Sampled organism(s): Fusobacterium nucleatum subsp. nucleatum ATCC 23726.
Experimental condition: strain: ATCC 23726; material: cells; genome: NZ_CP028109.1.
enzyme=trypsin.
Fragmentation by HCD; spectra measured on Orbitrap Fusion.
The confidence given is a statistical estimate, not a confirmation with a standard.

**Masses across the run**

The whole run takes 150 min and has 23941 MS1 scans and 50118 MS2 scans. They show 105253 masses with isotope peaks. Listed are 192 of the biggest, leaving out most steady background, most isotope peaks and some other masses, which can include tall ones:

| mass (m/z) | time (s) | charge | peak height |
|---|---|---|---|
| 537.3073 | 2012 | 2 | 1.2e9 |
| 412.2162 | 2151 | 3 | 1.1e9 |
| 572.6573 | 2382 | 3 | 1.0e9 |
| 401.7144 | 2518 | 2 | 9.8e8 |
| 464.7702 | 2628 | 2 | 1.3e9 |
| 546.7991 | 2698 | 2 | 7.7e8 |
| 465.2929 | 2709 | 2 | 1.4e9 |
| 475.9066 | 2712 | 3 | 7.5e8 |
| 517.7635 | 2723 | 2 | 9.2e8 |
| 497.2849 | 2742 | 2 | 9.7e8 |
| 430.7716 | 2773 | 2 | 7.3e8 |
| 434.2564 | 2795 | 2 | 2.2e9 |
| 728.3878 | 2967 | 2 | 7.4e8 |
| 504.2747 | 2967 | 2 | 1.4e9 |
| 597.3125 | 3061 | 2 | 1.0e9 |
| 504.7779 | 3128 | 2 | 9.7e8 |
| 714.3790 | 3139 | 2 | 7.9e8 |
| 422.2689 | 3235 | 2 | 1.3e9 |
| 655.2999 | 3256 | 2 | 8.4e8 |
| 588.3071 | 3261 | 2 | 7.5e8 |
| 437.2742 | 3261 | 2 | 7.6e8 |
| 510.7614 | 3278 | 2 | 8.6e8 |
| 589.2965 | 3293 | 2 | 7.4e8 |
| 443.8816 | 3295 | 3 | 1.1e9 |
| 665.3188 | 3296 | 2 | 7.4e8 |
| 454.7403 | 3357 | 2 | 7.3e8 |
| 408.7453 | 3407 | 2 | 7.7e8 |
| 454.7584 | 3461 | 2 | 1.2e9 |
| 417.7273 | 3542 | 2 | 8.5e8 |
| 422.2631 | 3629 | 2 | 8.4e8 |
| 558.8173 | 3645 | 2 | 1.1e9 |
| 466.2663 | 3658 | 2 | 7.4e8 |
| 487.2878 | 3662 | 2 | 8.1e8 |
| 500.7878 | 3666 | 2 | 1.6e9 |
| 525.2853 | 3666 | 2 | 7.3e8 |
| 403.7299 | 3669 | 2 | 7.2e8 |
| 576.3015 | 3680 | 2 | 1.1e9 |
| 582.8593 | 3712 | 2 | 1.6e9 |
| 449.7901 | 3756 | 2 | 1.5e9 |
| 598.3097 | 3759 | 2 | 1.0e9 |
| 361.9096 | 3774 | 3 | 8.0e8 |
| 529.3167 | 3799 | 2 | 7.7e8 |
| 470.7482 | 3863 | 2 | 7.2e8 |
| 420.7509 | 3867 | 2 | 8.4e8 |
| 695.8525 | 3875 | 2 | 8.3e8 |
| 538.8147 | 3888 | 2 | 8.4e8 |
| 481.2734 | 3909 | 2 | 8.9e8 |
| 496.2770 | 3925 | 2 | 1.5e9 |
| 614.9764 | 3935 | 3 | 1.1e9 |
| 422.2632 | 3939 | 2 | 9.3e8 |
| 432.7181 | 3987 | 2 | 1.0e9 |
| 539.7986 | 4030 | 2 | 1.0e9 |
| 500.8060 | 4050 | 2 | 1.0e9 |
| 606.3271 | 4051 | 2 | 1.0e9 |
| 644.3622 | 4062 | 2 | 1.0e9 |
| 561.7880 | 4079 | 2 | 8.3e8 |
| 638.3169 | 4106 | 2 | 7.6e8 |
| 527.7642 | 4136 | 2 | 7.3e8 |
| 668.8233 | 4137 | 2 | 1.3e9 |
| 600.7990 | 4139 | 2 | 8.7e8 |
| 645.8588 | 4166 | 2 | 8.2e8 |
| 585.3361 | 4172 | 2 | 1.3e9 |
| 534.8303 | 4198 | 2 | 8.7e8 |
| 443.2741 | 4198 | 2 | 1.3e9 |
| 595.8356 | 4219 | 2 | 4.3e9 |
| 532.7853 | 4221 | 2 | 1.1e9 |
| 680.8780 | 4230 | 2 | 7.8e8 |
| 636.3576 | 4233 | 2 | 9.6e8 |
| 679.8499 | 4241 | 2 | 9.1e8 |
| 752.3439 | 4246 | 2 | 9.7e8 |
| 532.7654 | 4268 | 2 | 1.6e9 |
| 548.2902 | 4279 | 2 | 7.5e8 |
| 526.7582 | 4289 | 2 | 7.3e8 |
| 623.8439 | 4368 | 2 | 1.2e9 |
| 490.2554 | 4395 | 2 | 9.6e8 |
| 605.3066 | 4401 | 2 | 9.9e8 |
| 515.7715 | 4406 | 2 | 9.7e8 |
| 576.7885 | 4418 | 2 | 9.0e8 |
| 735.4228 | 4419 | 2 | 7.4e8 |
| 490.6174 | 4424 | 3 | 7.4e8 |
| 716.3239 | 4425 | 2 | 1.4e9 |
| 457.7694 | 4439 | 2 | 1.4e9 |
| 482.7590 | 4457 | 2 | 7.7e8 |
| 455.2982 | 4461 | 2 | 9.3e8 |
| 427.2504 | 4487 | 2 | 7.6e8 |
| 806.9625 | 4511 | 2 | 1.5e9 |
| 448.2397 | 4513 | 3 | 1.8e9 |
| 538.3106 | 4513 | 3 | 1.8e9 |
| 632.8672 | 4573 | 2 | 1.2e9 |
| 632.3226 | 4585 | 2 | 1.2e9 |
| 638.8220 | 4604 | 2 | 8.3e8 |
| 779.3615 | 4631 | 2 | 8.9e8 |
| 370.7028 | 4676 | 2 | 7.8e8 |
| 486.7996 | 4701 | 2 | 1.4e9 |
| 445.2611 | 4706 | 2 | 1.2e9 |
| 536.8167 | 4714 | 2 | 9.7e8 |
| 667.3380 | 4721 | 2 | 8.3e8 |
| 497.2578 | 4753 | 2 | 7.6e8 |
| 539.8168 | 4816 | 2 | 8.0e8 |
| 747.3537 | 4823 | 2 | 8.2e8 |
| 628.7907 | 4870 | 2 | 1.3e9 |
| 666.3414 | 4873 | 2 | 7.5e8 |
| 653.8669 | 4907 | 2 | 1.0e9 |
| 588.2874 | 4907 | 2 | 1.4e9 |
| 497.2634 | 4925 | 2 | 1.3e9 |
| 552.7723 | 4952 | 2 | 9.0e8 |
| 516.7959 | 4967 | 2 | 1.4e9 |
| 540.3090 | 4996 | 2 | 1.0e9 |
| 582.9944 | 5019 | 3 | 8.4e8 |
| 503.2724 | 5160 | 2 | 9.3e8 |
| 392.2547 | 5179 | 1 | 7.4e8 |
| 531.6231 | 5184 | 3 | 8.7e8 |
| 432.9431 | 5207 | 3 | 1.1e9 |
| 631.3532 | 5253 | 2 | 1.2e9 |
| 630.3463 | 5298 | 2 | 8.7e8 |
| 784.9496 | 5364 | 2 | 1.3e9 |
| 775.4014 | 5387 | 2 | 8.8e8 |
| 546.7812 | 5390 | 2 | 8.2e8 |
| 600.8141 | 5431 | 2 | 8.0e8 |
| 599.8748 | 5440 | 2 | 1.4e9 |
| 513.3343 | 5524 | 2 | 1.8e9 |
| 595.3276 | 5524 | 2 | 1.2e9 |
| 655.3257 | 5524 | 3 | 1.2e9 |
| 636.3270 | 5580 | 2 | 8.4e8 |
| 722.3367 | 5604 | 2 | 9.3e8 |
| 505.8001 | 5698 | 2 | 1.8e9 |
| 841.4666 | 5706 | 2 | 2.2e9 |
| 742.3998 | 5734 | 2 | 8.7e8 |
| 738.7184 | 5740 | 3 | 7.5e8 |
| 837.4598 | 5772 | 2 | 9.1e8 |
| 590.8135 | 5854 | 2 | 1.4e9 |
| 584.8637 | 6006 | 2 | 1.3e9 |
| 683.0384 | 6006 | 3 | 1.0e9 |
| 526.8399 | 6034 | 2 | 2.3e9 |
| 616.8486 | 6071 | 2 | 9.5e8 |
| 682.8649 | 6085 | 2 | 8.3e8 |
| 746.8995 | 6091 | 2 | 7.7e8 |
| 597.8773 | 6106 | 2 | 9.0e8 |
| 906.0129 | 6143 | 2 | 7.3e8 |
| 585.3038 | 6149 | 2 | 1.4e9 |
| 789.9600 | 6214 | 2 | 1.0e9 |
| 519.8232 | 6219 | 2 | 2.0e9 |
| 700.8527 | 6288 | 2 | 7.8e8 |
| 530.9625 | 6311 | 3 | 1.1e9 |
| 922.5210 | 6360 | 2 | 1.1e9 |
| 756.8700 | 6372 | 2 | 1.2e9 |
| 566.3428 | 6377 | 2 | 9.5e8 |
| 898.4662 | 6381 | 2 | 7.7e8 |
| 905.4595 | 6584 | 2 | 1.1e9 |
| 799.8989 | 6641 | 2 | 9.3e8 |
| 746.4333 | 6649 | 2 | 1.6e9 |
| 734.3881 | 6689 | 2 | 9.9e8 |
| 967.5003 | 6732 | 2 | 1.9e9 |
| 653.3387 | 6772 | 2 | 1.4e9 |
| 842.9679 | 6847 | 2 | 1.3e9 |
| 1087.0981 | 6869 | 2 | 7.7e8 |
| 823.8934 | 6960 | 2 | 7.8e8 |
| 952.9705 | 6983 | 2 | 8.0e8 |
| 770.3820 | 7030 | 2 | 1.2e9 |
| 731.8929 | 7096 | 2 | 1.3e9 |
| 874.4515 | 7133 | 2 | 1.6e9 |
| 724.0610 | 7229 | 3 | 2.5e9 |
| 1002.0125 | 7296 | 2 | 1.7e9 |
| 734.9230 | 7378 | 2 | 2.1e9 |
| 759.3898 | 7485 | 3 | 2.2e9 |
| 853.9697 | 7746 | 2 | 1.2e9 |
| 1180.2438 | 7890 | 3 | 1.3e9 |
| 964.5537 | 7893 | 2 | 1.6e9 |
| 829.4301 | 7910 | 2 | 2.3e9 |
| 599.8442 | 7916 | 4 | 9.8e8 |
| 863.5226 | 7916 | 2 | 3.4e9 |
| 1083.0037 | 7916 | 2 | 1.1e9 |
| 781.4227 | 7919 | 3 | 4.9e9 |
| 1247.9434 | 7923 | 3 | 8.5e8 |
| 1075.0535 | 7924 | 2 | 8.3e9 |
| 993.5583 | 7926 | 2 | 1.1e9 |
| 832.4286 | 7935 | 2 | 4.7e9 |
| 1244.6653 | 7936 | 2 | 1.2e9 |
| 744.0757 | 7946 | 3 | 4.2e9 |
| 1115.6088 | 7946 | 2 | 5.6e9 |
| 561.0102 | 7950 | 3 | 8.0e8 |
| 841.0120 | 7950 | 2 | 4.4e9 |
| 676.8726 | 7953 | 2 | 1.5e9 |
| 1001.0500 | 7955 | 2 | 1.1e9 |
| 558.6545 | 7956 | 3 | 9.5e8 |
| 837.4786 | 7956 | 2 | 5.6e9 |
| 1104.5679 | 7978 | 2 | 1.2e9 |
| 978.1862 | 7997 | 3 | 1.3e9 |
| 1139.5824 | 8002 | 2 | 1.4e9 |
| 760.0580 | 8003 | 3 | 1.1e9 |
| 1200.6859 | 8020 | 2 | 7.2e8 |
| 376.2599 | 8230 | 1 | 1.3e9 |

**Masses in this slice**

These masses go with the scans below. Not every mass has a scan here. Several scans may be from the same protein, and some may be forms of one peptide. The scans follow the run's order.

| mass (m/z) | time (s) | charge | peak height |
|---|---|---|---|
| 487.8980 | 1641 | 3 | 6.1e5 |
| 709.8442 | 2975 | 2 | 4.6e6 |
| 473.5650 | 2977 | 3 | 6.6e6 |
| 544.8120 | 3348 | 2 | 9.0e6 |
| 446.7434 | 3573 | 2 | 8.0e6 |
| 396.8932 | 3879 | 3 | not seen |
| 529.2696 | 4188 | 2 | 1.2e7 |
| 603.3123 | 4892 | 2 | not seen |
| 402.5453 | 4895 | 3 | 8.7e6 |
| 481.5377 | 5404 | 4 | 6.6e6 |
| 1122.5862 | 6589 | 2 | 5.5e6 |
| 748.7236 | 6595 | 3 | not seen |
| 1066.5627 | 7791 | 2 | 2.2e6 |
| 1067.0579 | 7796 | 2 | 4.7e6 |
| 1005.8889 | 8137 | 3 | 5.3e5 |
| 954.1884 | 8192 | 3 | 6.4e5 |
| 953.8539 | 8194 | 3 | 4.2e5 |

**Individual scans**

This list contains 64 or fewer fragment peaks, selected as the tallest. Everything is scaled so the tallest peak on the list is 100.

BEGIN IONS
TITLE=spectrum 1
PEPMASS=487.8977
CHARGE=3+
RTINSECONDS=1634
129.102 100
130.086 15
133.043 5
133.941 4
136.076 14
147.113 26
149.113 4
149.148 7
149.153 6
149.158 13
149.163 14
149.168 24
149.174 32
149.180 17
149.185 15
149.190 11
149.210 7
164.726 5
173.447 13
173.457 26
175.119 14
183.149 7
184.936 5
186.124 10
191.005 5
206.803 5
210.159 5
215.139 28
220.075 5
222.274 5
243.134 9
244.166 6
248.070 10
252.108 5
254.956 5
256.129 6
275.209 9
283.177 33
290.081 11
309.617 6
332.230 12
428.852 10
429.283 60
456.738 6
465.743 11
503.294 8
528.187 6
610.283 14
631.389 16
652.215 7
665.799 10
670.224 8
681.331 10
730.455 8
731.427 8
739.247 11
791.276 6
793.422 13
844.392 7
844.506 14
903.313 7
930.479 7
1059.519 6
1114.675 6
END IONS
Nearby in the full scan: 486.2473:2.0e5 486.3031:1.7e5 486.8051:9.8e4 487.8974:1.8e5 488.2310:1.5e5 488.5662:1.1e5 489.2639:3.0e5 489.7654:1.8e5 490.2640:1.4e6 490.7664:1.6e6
Identified fragments:
ion	m/z
y1 +K	147.113
y2 +K	275.209
y3 +G	332.230
y4 +P	429.283
y7 +NSY	793.422
y8 +H	930.479
y8^2+	465.743
y9 +E	1059.519
y10^2+ +C(cam)	610.283
b2 +IE	243.134
y1-H2O	129.102
y1-NH3	130.086
y8-H2O^2+	456.738
y11-H2O^2+	665.799
a2	215.139
PGK internal	283.177
imm(C(cam))	133.043
imm(Y)	136.076
Rank 1: IEC(cam)EHNSYPGKK
ID confidence: 99%

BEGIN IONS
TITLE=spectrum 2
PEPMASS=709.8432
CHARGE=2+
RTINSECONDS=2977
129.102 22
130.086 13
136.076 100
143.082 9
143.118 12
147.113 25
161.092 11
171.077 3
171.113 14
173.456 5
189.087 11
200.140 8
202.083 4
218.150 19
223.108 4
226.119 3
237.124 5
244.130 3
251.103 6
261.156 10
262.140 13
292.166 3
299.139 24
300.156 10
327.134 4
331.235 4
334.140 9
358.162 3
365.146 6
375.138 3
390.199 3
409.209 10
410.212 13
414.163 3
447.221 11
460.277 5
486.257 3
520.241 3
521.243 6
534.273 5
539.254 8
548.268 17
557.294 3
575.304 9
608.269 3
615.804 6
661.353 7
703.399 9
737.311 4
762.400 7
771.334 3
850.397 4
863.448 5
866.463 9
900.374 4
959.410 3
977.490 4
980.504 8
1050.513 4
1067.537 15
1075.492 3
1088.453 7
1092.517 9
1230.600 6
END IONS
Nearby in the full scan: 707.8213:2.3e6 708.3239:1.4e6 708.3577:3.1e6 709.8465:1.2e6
Identified fragments:
ion	m/z
y1 +K	147.113
y2 +A	218.150
y3 +I	331.235
y4 +E	460.277
y5 +D	575.304
y6 +K	703.399
y7 +Y	866.463
y8 +N	980.504
y9 +S	1067.537
y9^2+	534.273
y10 +Y	1230.600
y10^2+	615.804
b2 +ST	189.087
b8	959.410
b9 +E	1088.453
y1-H2O	129.102
y1-NH3	130.086
y2-H2O	200.140
y5-H2O	557.294
y9-NH3	1050.513
b2-H2O	171.077
b3-H2O	334.140
a2	161.092
SN internal	202.083
YS-CO internal	223.108
KD internal	244.130
YS internal	251.103
YK internal	292.166
DEI internal	358.162
YSN internal	365.146
KDEI internal	486.257
imm(Y)	136.076
Rank 1: STYSNYKDEIAK
ID confidence: 99%
Another precursor seems to contribute: YYDNTTITGEGGK (2+, m/z 709.83): y3 261.156, b2 327.134, y4 390.199, y5 447.221, y6 548.268, y7 661.353, y8 762.400, y9 863.448, y10 977.490, y11 1092.517

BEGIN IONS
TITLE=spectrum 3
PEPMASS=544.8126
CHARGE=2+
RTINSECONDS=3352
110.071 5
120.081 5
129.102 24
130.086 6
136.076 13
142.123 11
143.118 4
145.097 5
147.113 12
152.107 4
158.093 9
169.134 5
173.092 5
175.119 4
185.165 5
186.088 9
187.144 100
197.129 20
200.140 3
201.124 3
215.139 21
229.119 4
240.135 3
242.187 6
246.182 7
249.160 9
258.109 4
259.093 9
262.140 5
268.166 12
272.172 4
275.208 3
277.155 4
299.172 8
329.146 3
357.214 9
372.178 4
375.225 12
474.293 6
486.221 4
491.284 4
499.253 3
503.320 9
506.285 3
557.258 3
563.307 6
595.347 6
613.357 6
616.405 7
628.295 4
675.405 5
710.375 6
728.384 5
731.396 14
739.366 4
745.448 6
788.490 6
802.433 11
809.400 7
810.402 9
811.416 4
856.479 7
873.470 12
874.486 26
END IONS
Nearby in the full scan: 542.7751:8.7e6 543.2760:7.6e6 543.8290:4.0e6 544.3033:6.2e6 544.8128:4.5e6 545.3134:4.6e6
Identified fragments:
ion	m/z
y1 +K	147.113
y2 +D	262.140
y3 +L	375.225
y4 +K	503.320
y5 +I	616.405
y6 +E	745.448
y7 +E	874.486
b2 +TI	215.139
y1-H2O	129.102
y1-NH3	130.086
y3-H2O	357.214
y7-H2O	856.479
b2-H2O	197.129
a2	187.144
LD-CO internal	201.124
LD internal	229.119
IK internal	242.187
EE internal	259.093
IEE internal	372.178
Rank 1: TIEEIKLDK
ID confidence: 99%
Another precursor seems to contribute: LTAAGAEVEVK (2+, m/z 544.30): y2 246.182, y4 474.293, y7 731.396, y8 802.433, y9 873.470

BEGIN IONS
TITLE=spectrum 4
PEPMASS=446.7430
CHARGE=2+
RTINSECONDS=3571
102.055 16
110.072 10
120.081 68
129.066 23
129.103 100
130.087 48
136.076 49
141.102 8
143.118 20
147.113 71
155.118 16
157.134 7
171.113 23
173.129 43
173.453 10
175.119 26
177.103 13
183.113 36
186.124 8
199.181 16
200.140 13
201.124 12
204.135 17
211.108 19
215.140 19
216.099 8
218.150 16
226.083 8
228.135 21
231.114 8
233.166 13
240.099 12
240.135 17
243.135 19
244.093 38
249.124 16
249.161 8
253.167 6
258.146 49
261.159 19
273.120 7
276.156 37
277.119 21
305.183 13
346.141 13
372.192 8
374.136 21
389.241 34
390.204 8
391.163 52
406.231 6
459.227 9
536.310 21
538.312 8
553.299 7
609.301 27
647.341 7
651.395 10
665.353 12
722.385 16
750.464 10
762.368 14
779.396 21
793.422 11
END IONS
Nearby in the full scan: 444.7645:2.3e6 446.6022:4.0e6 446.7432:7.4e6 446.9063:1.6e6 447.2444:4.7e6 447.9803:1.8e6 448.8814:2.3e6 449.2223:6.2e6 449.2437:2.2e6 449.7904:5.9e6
Identified fragments:
ion	m/z
y1 +K	147.113
y2 +E	276.156
y3 +L	389.241
y4 +F	536.310
y5 +E	665.353
y6 +N	779.396
y6^2+	390.204
b2 +LN	228.135
y1-H2O	129.103
y1-NH3	130.087
y2-H2O	258.146
y5-H2O	647.341
y6-NH3	762.368
b2-NH3	211.108
a2	200.140
NEF internal	391.163
imm(E)	102.055
imm(F)	120.081
Rank 1: LNEFLEK
ID confidence: 70%
Lower-ranked matches: INEFLEK - 25%

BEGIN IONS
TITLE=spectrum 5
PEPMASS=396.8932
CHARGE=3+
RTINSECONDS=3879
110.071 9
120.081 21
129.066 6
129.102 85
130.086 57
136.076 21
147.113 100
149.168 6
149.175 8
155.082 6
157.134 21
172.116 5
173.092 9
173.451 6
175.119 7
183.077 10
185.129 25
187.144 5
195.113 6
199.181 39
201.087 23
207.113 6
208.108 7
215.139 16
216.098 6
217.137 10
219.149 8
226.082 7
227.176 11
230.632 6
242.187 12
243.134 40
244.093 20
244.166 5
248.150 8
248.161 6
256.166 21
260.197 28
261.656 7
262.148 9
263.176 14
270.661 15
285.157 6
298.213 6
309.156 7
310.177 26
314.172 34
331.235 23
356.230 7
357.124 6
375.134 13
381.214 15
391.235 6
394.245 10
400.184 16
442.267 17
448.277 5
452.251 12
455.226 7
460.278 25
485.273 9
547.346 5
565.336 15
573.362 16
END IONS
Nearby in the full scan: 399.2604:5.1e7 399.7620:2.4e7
Identified fragments:
ion	m/z
y1 +K	147.113
y2 +I	260.197
y3 +A	331.235
y4 +E	460.278
y5 +L	573.362
b2 +LK	242.187
b3 +N	356.230
b4 +E	485.273
y1-H2O	129.102
y1-NH3	130.086
y4-H2O	442.267
LEA internal	314.172
NEM-H2O internal	357.124
NEM internal	375.134
Rank 1: LKNEMLEAIK
ID confidence: 99%

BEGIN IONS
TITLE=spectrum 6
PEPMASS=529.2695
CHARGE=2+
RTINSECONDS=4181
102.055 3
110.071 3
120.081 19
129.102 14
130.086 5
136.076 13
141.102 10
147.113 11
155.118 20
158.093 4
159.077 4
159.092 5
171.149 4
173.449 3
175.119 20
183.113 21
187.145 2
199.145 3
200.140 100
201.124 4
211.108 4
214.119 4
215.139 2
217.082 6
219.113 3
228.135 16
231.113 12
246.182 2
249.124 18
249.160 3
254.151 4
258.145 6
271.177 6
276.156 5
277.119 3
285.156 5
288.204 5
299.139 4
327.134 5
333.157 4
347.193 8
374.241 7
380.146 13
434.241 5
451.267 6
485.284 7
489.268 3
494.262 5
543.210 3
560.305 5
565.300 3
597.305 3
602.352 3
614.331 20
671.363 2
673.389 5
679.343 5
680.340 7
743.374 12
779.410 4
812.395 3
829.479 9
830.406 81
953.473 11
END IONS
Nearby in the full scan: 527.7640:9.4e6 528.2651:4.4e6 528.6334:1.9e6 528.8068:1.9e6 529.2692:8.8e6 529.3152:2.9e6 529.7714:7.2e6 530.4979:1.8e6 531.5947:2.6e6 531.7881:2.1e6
Identified fragments:
ion	m/z
y1 +R	175.119
y2 +L	288.204
y3 +Y	451.267
y4 +Y	614.331
y5 +E	743.374
y6 +S	830.406
b2 +NI	228.135
y1-NH3	158.093
y2-NH3	271.177
y3-NH3	434.241
y4-NH3	597.305
y6-H2O	812.395
b2-NH3	211.108
a2	200.140
IS-H2O internal	183.113
IS internal	201.124
SE internal	217.082
YY-CO internal	299.139
YY internal	327.134
SEY internal	380.146
SEYY internal	543.210
imm(E)	102.055
imm(Y)	136.076
Rank 1: NISEYYLR
ID confidence: 99%

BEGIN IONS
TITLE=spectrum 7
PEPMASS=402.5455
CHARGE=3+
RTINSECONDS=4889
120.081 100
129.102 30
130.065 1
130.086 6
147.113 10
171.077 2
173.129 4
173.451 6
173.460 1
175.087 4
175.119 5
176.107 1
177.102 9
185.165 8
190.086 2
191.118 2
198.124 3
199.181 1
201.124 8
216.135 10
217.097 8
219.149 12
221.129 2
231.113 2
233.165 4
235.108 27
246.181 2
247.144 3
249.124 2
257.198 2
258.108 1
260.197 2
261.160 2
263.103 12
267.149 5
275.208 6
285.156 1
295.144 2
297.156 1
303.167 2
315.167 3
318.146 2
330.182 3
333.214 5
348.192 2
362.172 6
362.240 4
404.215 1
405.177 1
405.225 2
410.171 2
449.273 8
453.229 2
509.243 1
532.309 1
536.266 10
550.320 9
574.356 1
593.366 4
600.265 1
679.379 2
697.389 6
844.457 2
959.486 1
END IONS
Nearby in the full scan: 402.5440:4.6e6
Identified fragments:
ion	m/z
y1 +K	147.113
y2 +K	275.208
y3 +S	362.240
y4 +S	449.273
y5 +T	550.320
y6 +F	697.389
y7 +F	844.457
y8 +D	959.486
b2 +VF	247.144
b3 +D	362.172
b4 +F	509.243
y1-H2O	129.102
y1-NH3	130.086
y2-H2O	257.198
y4-H2O^2+	216.135
y5-H2O	532.309
y5-NH3^2+	267.149
y6-H2O	679.379
a2	219.149
FT-CO internal	221.129
FT-H2O internal	231.113
FD-CO internal	235.108
FT internal	249.124
FD internal	263.103
SSK-H2O internal	285.156
FF internal	295.144
SSK internal	303.167
TSSK internal	404.215
FDF internal	410.171
imm(F)	120.081
Rank 1: VFDFFTSSKK
ID confidence: 99%

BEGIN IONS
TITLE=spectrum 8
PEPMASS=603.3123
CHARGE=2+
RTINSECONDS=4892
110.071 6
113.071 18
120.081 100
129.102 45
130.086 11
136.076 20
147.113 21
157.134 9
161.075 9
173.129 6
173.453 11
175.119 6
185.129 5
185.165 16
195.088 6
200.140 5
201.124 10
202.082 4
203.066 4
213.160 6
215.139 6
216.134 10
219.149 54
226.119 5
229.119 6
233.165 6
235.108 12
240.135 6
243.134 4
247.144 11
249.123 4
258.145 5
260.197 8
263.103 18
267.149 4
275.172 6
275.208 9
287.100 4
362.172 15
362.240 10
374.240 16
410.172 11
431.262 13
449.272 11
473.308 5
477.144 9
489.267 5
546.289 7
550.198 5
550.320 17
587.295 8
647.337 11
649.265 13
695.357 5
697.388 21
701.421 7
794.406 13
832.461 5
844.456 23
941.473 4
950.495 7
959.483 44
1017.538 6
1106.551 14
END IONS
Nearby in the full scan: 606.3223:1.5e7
Same neutral mass as scan 7, in a different charge state and at about the same time. The peaks in common include scan 7's y1, y2, y3, y4, y5, y6, y7 and y8.
Identified fragments:
ion	m/z
y1 +K	147.113
y2 +K	275.208
y3 +S	362.240
y4 +S	449.272
y5 +T	550.320
y6 +F	697.388
y7 +F	844.456
y8 +D	959.483
y9 +F	1106.551
b2 +VF	247.144
b3 +D	362.172
y1-H2O	129.102
y1-NH3	130.086
y4-H2O	431.262
y5-NH3^2+	267.149
y8-H2O	941.473
a2	219.149
SK internal	216.134
FD-CO internal	235.108
FT internal	249.123
FD internal	263.103
FDF internal	410.172
imm(F)	120.081
Rank 1: VFDFFTSSKK
ID confidence: 99%

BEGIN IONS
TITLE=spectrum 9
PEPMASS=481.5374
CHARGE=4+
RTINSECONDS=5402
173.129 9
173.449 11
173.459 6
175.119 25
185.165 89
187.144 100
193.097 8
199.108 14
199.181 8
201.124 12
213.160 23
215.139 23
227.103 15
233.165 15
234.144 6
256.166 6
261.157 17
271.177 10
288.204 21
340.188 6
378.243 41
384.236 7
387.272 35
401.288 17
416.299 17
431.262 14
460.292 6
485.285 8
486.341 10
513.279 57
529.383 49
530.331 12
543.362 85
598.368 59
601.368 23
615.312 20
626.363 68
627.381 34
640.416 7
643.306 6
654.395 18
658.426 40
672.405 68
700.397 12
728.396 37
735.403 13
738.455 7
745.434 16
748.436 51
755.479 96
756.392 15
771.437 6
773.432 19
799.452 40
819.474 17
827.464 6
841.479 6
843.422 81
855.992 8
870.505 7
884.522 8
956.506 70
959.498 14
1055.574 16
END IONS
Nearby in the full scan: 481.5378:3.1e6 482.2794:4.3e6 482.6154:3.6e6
Identified fragments:
ion	m/z
y3 +IRK	416.299
y4 +L	529.383
y5 +E	658.426
y6 +P	755.479
y6^2+	378.243
y7 +D	870.505
y13^2+	799.452
y14^2+ +I	855.992
b2 +IV	213.160
y5-H2O	640.416
y6-NH3	738.455
a2	185.165
PEL internal	340.188
Rank 1: IVISLREEIDPELIRK
ID confidence: 90%
Another precursor seems to contribute: ERVQLFEGVVIR (3+, m/z 482.28): y1 175.119, y2 288.204, y3 387.272, y4 486.341, b4 513.279, y5 543.362, b5 626.363, y6 672.405, b6 773.432, y7 819.474, b8 959.498

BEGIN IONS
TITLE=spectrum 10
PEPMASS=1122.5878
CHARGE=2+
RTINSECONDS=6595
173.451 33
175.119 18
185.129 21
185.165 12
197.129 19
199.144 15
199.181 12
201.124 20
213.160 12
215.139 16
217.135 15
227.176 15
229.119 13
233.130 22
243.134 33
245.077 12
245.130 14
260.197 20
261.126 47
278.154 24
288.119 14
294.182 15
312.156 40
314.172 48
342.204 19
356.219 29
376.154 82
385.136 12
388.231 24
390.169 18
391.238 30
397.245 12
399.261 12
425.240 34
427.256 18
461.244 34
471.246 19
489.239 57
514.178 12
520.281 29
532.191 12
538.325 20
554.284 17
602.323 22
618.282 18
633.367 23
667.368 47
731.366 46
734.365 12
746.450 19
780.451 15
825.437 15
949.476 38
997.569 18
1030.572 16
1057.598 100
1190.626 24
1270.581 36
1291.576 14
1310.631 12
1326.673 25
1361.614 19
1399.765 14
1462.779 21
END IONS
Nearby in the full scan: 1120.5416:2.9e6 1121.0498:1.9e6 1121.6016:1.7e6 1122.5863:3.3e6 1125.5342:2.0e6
Identified fragments:
ion	m/z
y2 +LK	260.197
y12	1399.765
b2 +ED	245.077
b5 +TGE	532.191
b4-H2O	385.136
b5-H2O	514.178
Rank 1: EDTGEVTLDSPKEDLLEILK
ID confidence: 60%

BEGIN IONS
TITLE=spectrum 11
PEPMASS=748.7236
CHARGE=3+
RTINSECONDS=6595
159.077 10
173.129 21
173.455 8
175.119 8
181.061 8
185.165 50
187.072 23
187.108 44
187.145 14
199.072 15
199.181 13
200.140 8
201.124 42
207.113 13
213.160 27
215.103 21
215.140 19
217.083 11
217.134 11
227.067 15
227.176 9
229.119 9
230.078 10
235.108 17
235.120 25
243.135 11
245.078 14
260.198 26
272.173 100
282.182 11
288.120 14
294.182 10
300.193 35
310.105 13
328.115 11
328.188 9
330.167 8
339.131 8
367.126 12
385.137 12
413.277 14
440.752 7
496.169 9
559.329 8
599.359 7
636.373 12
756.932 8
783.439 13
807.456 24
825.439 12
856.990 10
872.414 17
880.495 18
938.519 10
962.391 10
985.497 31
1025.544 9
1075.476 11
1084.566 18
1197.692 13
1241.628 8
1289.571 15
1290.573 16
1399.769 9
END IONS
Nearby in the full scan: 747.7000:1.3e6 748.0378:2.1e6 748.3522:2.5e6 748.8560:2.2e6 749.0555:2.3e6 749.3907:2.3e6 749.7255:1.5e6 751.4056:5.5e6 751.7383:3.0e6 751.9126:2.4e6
Identified fragments:
ion	m/z
y2 +LK	260.198
y3^2+ +I	187.145
y10^2+	599.359
y12 +DS	1399.769
y13^2+ +L	756.932
y14^2+ +T	807.456
y15^2+ +V	856.990
b2 +ED	245.078
b2-H2O	227.067
b3-H2O	328.115
b4-H2O	385.137
a2	217.083
Rank 1: EDTGEVTLDSPKEDLLEILK
ID confidence: 90%
Another precursor seems to contribute: SLVLVLDEIQDPR (2+, m/z 748.92): y1 175.119, b2 201.124, y2 272.173, b3 300.193, b4 413.277, y7 872.414, y8 985.497, y9 1084.566

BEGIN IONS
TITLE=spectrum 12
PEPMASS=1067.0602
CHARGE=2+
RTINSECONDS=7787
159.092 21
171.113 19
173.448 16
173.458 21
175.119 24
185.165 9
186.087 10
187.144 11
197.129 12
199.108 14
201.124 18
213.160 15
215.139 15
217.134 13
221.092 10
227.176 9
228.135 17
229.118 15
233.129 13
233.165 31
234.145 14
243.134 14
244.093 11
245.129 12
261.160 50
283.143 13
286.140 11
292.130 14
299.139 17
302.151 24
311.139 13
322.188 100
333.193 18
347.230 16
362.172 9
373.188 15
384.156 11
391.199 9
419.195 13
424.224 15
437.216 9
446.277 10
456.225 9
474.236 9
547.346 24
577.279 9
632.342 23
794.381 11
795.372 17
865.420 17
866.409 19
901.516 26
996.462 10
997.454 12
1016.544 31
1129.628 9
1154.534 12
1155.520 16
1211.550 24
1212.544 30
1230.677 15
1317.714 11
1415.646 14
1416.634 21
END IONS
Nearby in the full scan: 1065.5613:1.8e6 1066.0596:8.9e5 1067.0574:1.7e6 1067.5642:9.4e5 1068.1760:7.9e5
Identified fragments:
ion	m/z
y2 +WK	333.193
y3 +L	446.277
y5 +GE	632.342
y8 +GLV	901.516
y9 +N(deam)	1016.544
y10 +I	1129.628
y11 +T	1230.677
b2 +TP	199.108
b3 +Y	362.172
b4 +G	419.195
a2	171.113
a4	391.199
imm(W)	159.092
Rank 1: TPYGWGQLTIN(deam)GLVGELWK
ID confidence: 99%

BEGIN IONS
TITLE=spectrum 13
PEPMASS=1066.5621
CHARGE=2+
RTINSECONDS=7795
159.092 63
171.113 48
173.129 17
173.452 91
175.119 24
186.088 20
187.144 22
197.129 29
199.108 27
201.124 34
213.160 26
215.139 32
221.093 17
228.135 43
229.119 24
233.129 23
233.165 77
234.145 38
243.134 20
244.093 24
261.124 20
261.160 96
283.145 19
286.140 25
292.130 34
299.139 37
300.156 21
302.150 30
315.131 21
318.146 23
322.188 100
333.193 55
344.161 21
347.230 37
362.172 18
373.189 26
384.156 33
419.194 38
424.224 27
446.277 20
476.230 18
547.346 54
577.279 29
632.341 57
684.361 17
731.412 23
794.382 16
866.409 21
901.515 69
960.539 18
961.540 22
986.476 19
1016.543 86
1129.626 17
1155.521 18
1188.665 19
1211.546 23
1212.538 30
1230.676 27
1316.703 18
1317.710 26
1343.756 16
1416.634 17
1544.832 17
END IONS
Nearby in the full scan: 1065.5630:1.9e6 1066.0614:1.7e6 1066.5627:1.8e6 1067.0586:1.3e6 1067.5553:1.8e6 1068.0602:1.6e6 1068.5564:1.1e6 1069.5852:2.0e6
Relative to scan 12, the neutral mass is about 1.00 Da lighter. The peaks in common include scan 12's b2, b3, b4, y2, y3, y5 and y8.
Identified fragments:
ion	m/z
y2 +WK	333.193
y3 +L	446.277
y5 +GE	632.341
y6 +V	731.412
y8 +GL	901.515
b2 +TP	199.108
b3 +Y	362.172
b4 +G	419.194
b3-H2O	344.161
b9-H2O	986.476
a2	171.113
VGE internal	286.140
GEL internal	300.156
PYG internal	318.146
imm(W)	159.092
Rank 1: TPYGWGQLTINGLVGELWK
ID confidence: 90%
Another precursor seems to contribute: IFYYGAVENLNEAVSILSK (2+, m/z 1065.56): y2 234.145, b2 261.160, y3 347.230, b3 424.224, y5 547.346, y9 960.539, y12 1316.703

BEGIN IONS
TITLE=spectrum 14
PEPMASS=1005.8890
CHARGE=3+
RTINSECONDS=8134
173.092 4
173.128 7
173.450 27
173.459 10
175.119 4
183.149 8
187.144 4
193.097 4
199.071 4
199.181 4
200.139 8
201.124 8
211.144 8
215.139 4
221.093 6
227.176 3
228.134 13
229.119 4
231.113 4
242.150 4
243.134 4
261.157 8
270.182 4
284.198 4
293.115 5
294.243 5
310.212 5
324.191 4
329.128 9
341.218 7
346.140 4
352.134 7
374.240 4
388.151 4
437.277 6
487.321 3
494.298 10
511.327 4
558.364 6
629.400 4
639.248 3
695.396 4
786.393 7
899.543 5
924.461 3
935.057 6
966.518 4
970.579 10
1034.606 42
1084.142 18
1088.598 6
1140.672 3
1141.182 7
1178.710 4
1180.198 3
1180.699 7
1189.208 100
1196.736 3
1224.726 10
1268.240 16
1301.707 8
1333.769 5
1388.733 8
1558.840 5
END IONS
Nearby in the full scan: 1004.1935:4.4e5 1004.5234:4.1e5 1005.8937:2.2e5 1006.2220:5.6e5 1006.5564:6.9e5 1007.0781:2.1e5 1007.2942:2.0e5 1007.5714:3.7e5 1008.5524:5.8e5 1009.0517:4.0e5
Identified fragments:
ion	m/z
y1 +R	175.119
y18^2+	899.543
y19^2+ +A	935.057
y20^2+ +A	970.579
y22^2+ +GA	1034.606
y23^2+ +V	1084.142
y24^2+ +L	1140.672
y25^2+ +P	1189.208
y26^2+ +A	1224.726
y27^2+ +S	1268.240
b3 +MGY	352.134
b6 +ESA	639.248
y7-NH3	695.396
y12-NH3	1178.710
y25-H2O^2+	1180.198
y25-NH3^2+	1180.699
AT internal	173.092
IS-CO internal	173.128
PL-CO internal	183.149
GY-CO internal	193.097
LI-CO internal	199.181
IS internal	201.124
PL internal	211.144
GY internal	221.093
LI internal	227.176
VGA internal	228.134
LVG internal	270.182
GLI internal	284.198
YE internal	293.115
PLV internal	310.212
LVGA internal	341.218
y24^2+ iso1	1141.182
Rank 1: MGYESAPLVGAAAATFGLISAVLIGGPLGRR
ID confidence: 90%

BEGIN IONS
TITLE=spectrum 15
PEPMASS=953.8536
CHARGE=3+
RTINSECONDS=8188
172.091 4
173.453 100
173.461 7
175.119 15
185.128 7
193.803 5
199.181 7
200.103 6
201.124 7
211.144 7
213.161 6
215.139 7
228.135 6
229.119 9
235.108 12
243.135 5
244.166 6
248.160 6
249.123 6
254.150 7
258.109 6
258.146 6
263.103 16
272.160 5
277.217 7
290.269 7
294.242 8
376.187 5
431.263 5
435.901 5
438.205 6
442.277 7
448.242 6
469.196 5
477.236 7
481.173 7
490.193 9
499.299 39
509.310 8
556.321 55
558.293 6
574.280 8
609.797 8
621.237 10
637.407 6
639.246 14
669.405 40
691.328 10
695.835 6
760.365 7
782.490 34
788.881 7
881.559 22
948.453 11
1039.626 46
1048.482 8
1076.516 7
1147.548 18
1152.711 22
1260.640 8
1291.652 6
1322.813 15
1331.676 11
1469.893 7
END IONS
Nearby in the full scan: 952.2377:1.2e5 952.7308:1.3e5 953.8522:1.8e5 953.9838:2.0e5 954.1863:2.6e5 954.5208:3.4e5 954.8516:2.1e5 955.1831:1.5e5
Identified fragments:
ion	m/z
y1 +R	175.119
y4 +PLG	442.277
y5 +G	499.299
y6 +G	556.321
y7 +I	669.405
y8 +L	782.490
y9 +V	881.559
y11 +SA	1039.626
y12 +I	1152.711
y14 +GL	1322.813
y15 +F	1469.893
b4	481.173
b6 +SA	639.246
b9 +PLV	948.453
b11 +GA	1076.516
b12 +A	1147.548
b6-H2O	621.237
GAA internal	200.103
IS internal	201.124
PL internal	211.144
LV internal	213.161
VGA internal	228.135
TF internal	249.123
ISA-H2O internal	254.150
SAV internal	258.146
ISA internal	272.160
FGLI internal	431.263
PLVGAA internal	509.310
Rank 1: MGYESAPLVGAAAATFGLISAVLIGGPLGR
ID confidence: 99%

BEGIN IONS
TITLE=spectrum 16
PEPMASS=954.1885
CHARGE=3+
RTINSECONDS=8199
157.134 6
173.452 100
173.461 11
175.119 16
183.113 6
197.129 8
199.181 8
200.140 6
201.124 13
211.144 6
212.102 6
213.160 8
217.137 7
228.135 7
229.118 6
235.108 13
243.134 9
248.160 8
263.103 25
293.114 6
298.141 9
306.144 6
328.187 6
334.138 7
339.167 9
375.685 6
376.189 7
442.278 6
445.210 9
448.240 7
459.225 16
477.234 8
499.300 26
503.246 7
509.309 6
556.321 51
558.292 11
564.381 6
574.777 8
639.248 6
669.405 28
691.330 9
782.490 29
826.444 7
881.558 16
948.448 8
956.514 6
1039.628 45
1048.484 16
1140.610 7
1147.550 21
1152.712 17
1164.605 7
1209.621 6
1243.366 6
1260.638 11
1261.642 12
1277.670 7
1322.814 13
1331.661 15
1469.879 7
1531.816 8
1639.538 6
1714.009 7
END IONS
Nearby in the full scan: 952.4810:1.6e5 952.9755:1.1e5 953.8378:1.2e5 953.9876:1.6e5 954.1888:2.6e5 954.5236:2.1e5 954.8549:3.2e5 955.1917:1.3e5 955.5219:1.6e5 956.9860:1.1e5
Identified fragments:
ion	m/z
y1 +R	175.119
y4 +PLG	442.278
y5 +G	499.300
y6 +G	556.321
y7 +I	669.405
y8 +L	782.490
y9 +V	881.558
y11 +SA	1039.628
y12 +I	1152.712
y14 +GL	1322.814
y15 +F	1469.879
b6	639.248
b9 +PLV	948.448
b12 +GAA	1147.550
GGP internal	212.102
VGA internal	228.135
TFG internal	306.144
PLVGAA internal	509.309
Rank 1: MGYESAPLVGAAAATFGLISAVLIGGPLGR via the M+1 peak
ID confidence: 90%

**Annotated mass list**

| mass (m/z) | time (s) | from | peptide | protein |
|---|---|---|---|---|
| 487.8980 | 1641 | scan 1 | IEC(cam)EHNSYPGKK | ATP--cob(I)alamin adenosyltransferase (D5RDQ2) |
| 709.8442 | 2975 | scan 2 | STYSNYKDEIAK | ATP--cob(I)alamin adenosyltransferase (D5RDQ2) |
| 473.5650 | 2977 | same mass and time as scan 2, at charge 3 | STYSNYKDEIAK | ATP--cob(I)alamin adenosyltransferase (D5RDQ2) |
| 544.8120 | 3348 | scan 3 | TIEEIKLDK | ATP--cob(I)alamin adenosyltransferase (D5RDQ2) |
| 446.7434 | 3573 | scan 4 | LNEFLEK (I or L uncertain) | ATP--cob(I)alamin adenosyltransferase (D5RDQ2) |
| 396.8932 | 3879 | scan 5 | LKNEMLEAIK | ATP--cob(I)alamin adenosyltransferase (D5RDQ2) |
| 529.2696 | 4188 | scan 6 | NISEYYLR | ATP--cob(I)alamin adenosyltransferase (D5RDQ2) |
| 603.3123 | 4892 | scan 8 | VFDFFTSSKK | ATP--cob(I)alamin adenosyltransferase (D5RDQ2) |
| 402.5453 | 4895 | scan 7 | VFDFFTSSKK | ATP--cob(I)alamin adenosyltransferase (D5RDQ2) |
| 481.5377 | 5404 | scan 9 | IVISLREEIDPELIRK | ATP--cob(I)alamin adenosyltransferase (D5RDQ2) |
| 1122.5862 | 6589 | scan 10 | EDTGEVTLDSPKEDLLEILK (uncertain) | ATP--cob(I)alamin adenosyltransferase (D5RDQ2), if the peptide is right |
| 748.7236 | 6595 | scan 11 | EDTGEVTLDSPKEDLLEILK | ATP--cob(I)alamin adenosyltransferase (D5RDQ2) |
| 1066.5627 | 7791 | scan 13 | TPYGWGQLTINGLVGELWK | ATP--cob(I)alamin adenosyltransferase (D5RDQ2) |
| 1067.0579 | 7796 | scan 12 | TPYGWGQLTIN(deam)GLVGELWK | ATP--cob(I)alamin adenosyltransferase (D5RDQ2) |
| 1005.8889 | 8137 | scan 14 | MGYESAPLVGAAAATFGLISAVLIGGPLGRR | gltS |
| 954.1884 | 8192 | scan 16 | MGYESAPLVGAAAATFGLISAVLIGGPLGR via the M+1 peak | gltS |
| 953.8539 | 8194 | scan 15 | MGYESAPLVGAAAATFGLISAVLIGGPLGR | gltS |

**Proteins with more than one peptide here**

- Scans 1, 2, 3, 4, 5, 6, 7, 8, 9, 11, 12 and 13: 10 peptides of ATP--cob(I)alamin adenosyltransferase (HMPREF0397_1337, D5RDQ2). These scans cover residues 804-830, 864-879, 892-911, 922-933, 976-985, 1016-1024, 1084-1090, 1155-1166 and 1233-1242 of its 1250 residues. Scan 10 may belong here too.
- Scans 14, 15 and 16: 2 peptides of Sodium/glutamate symporter (gltS, Q8RI35). These scans cover residues 161-191 of its 413 residues.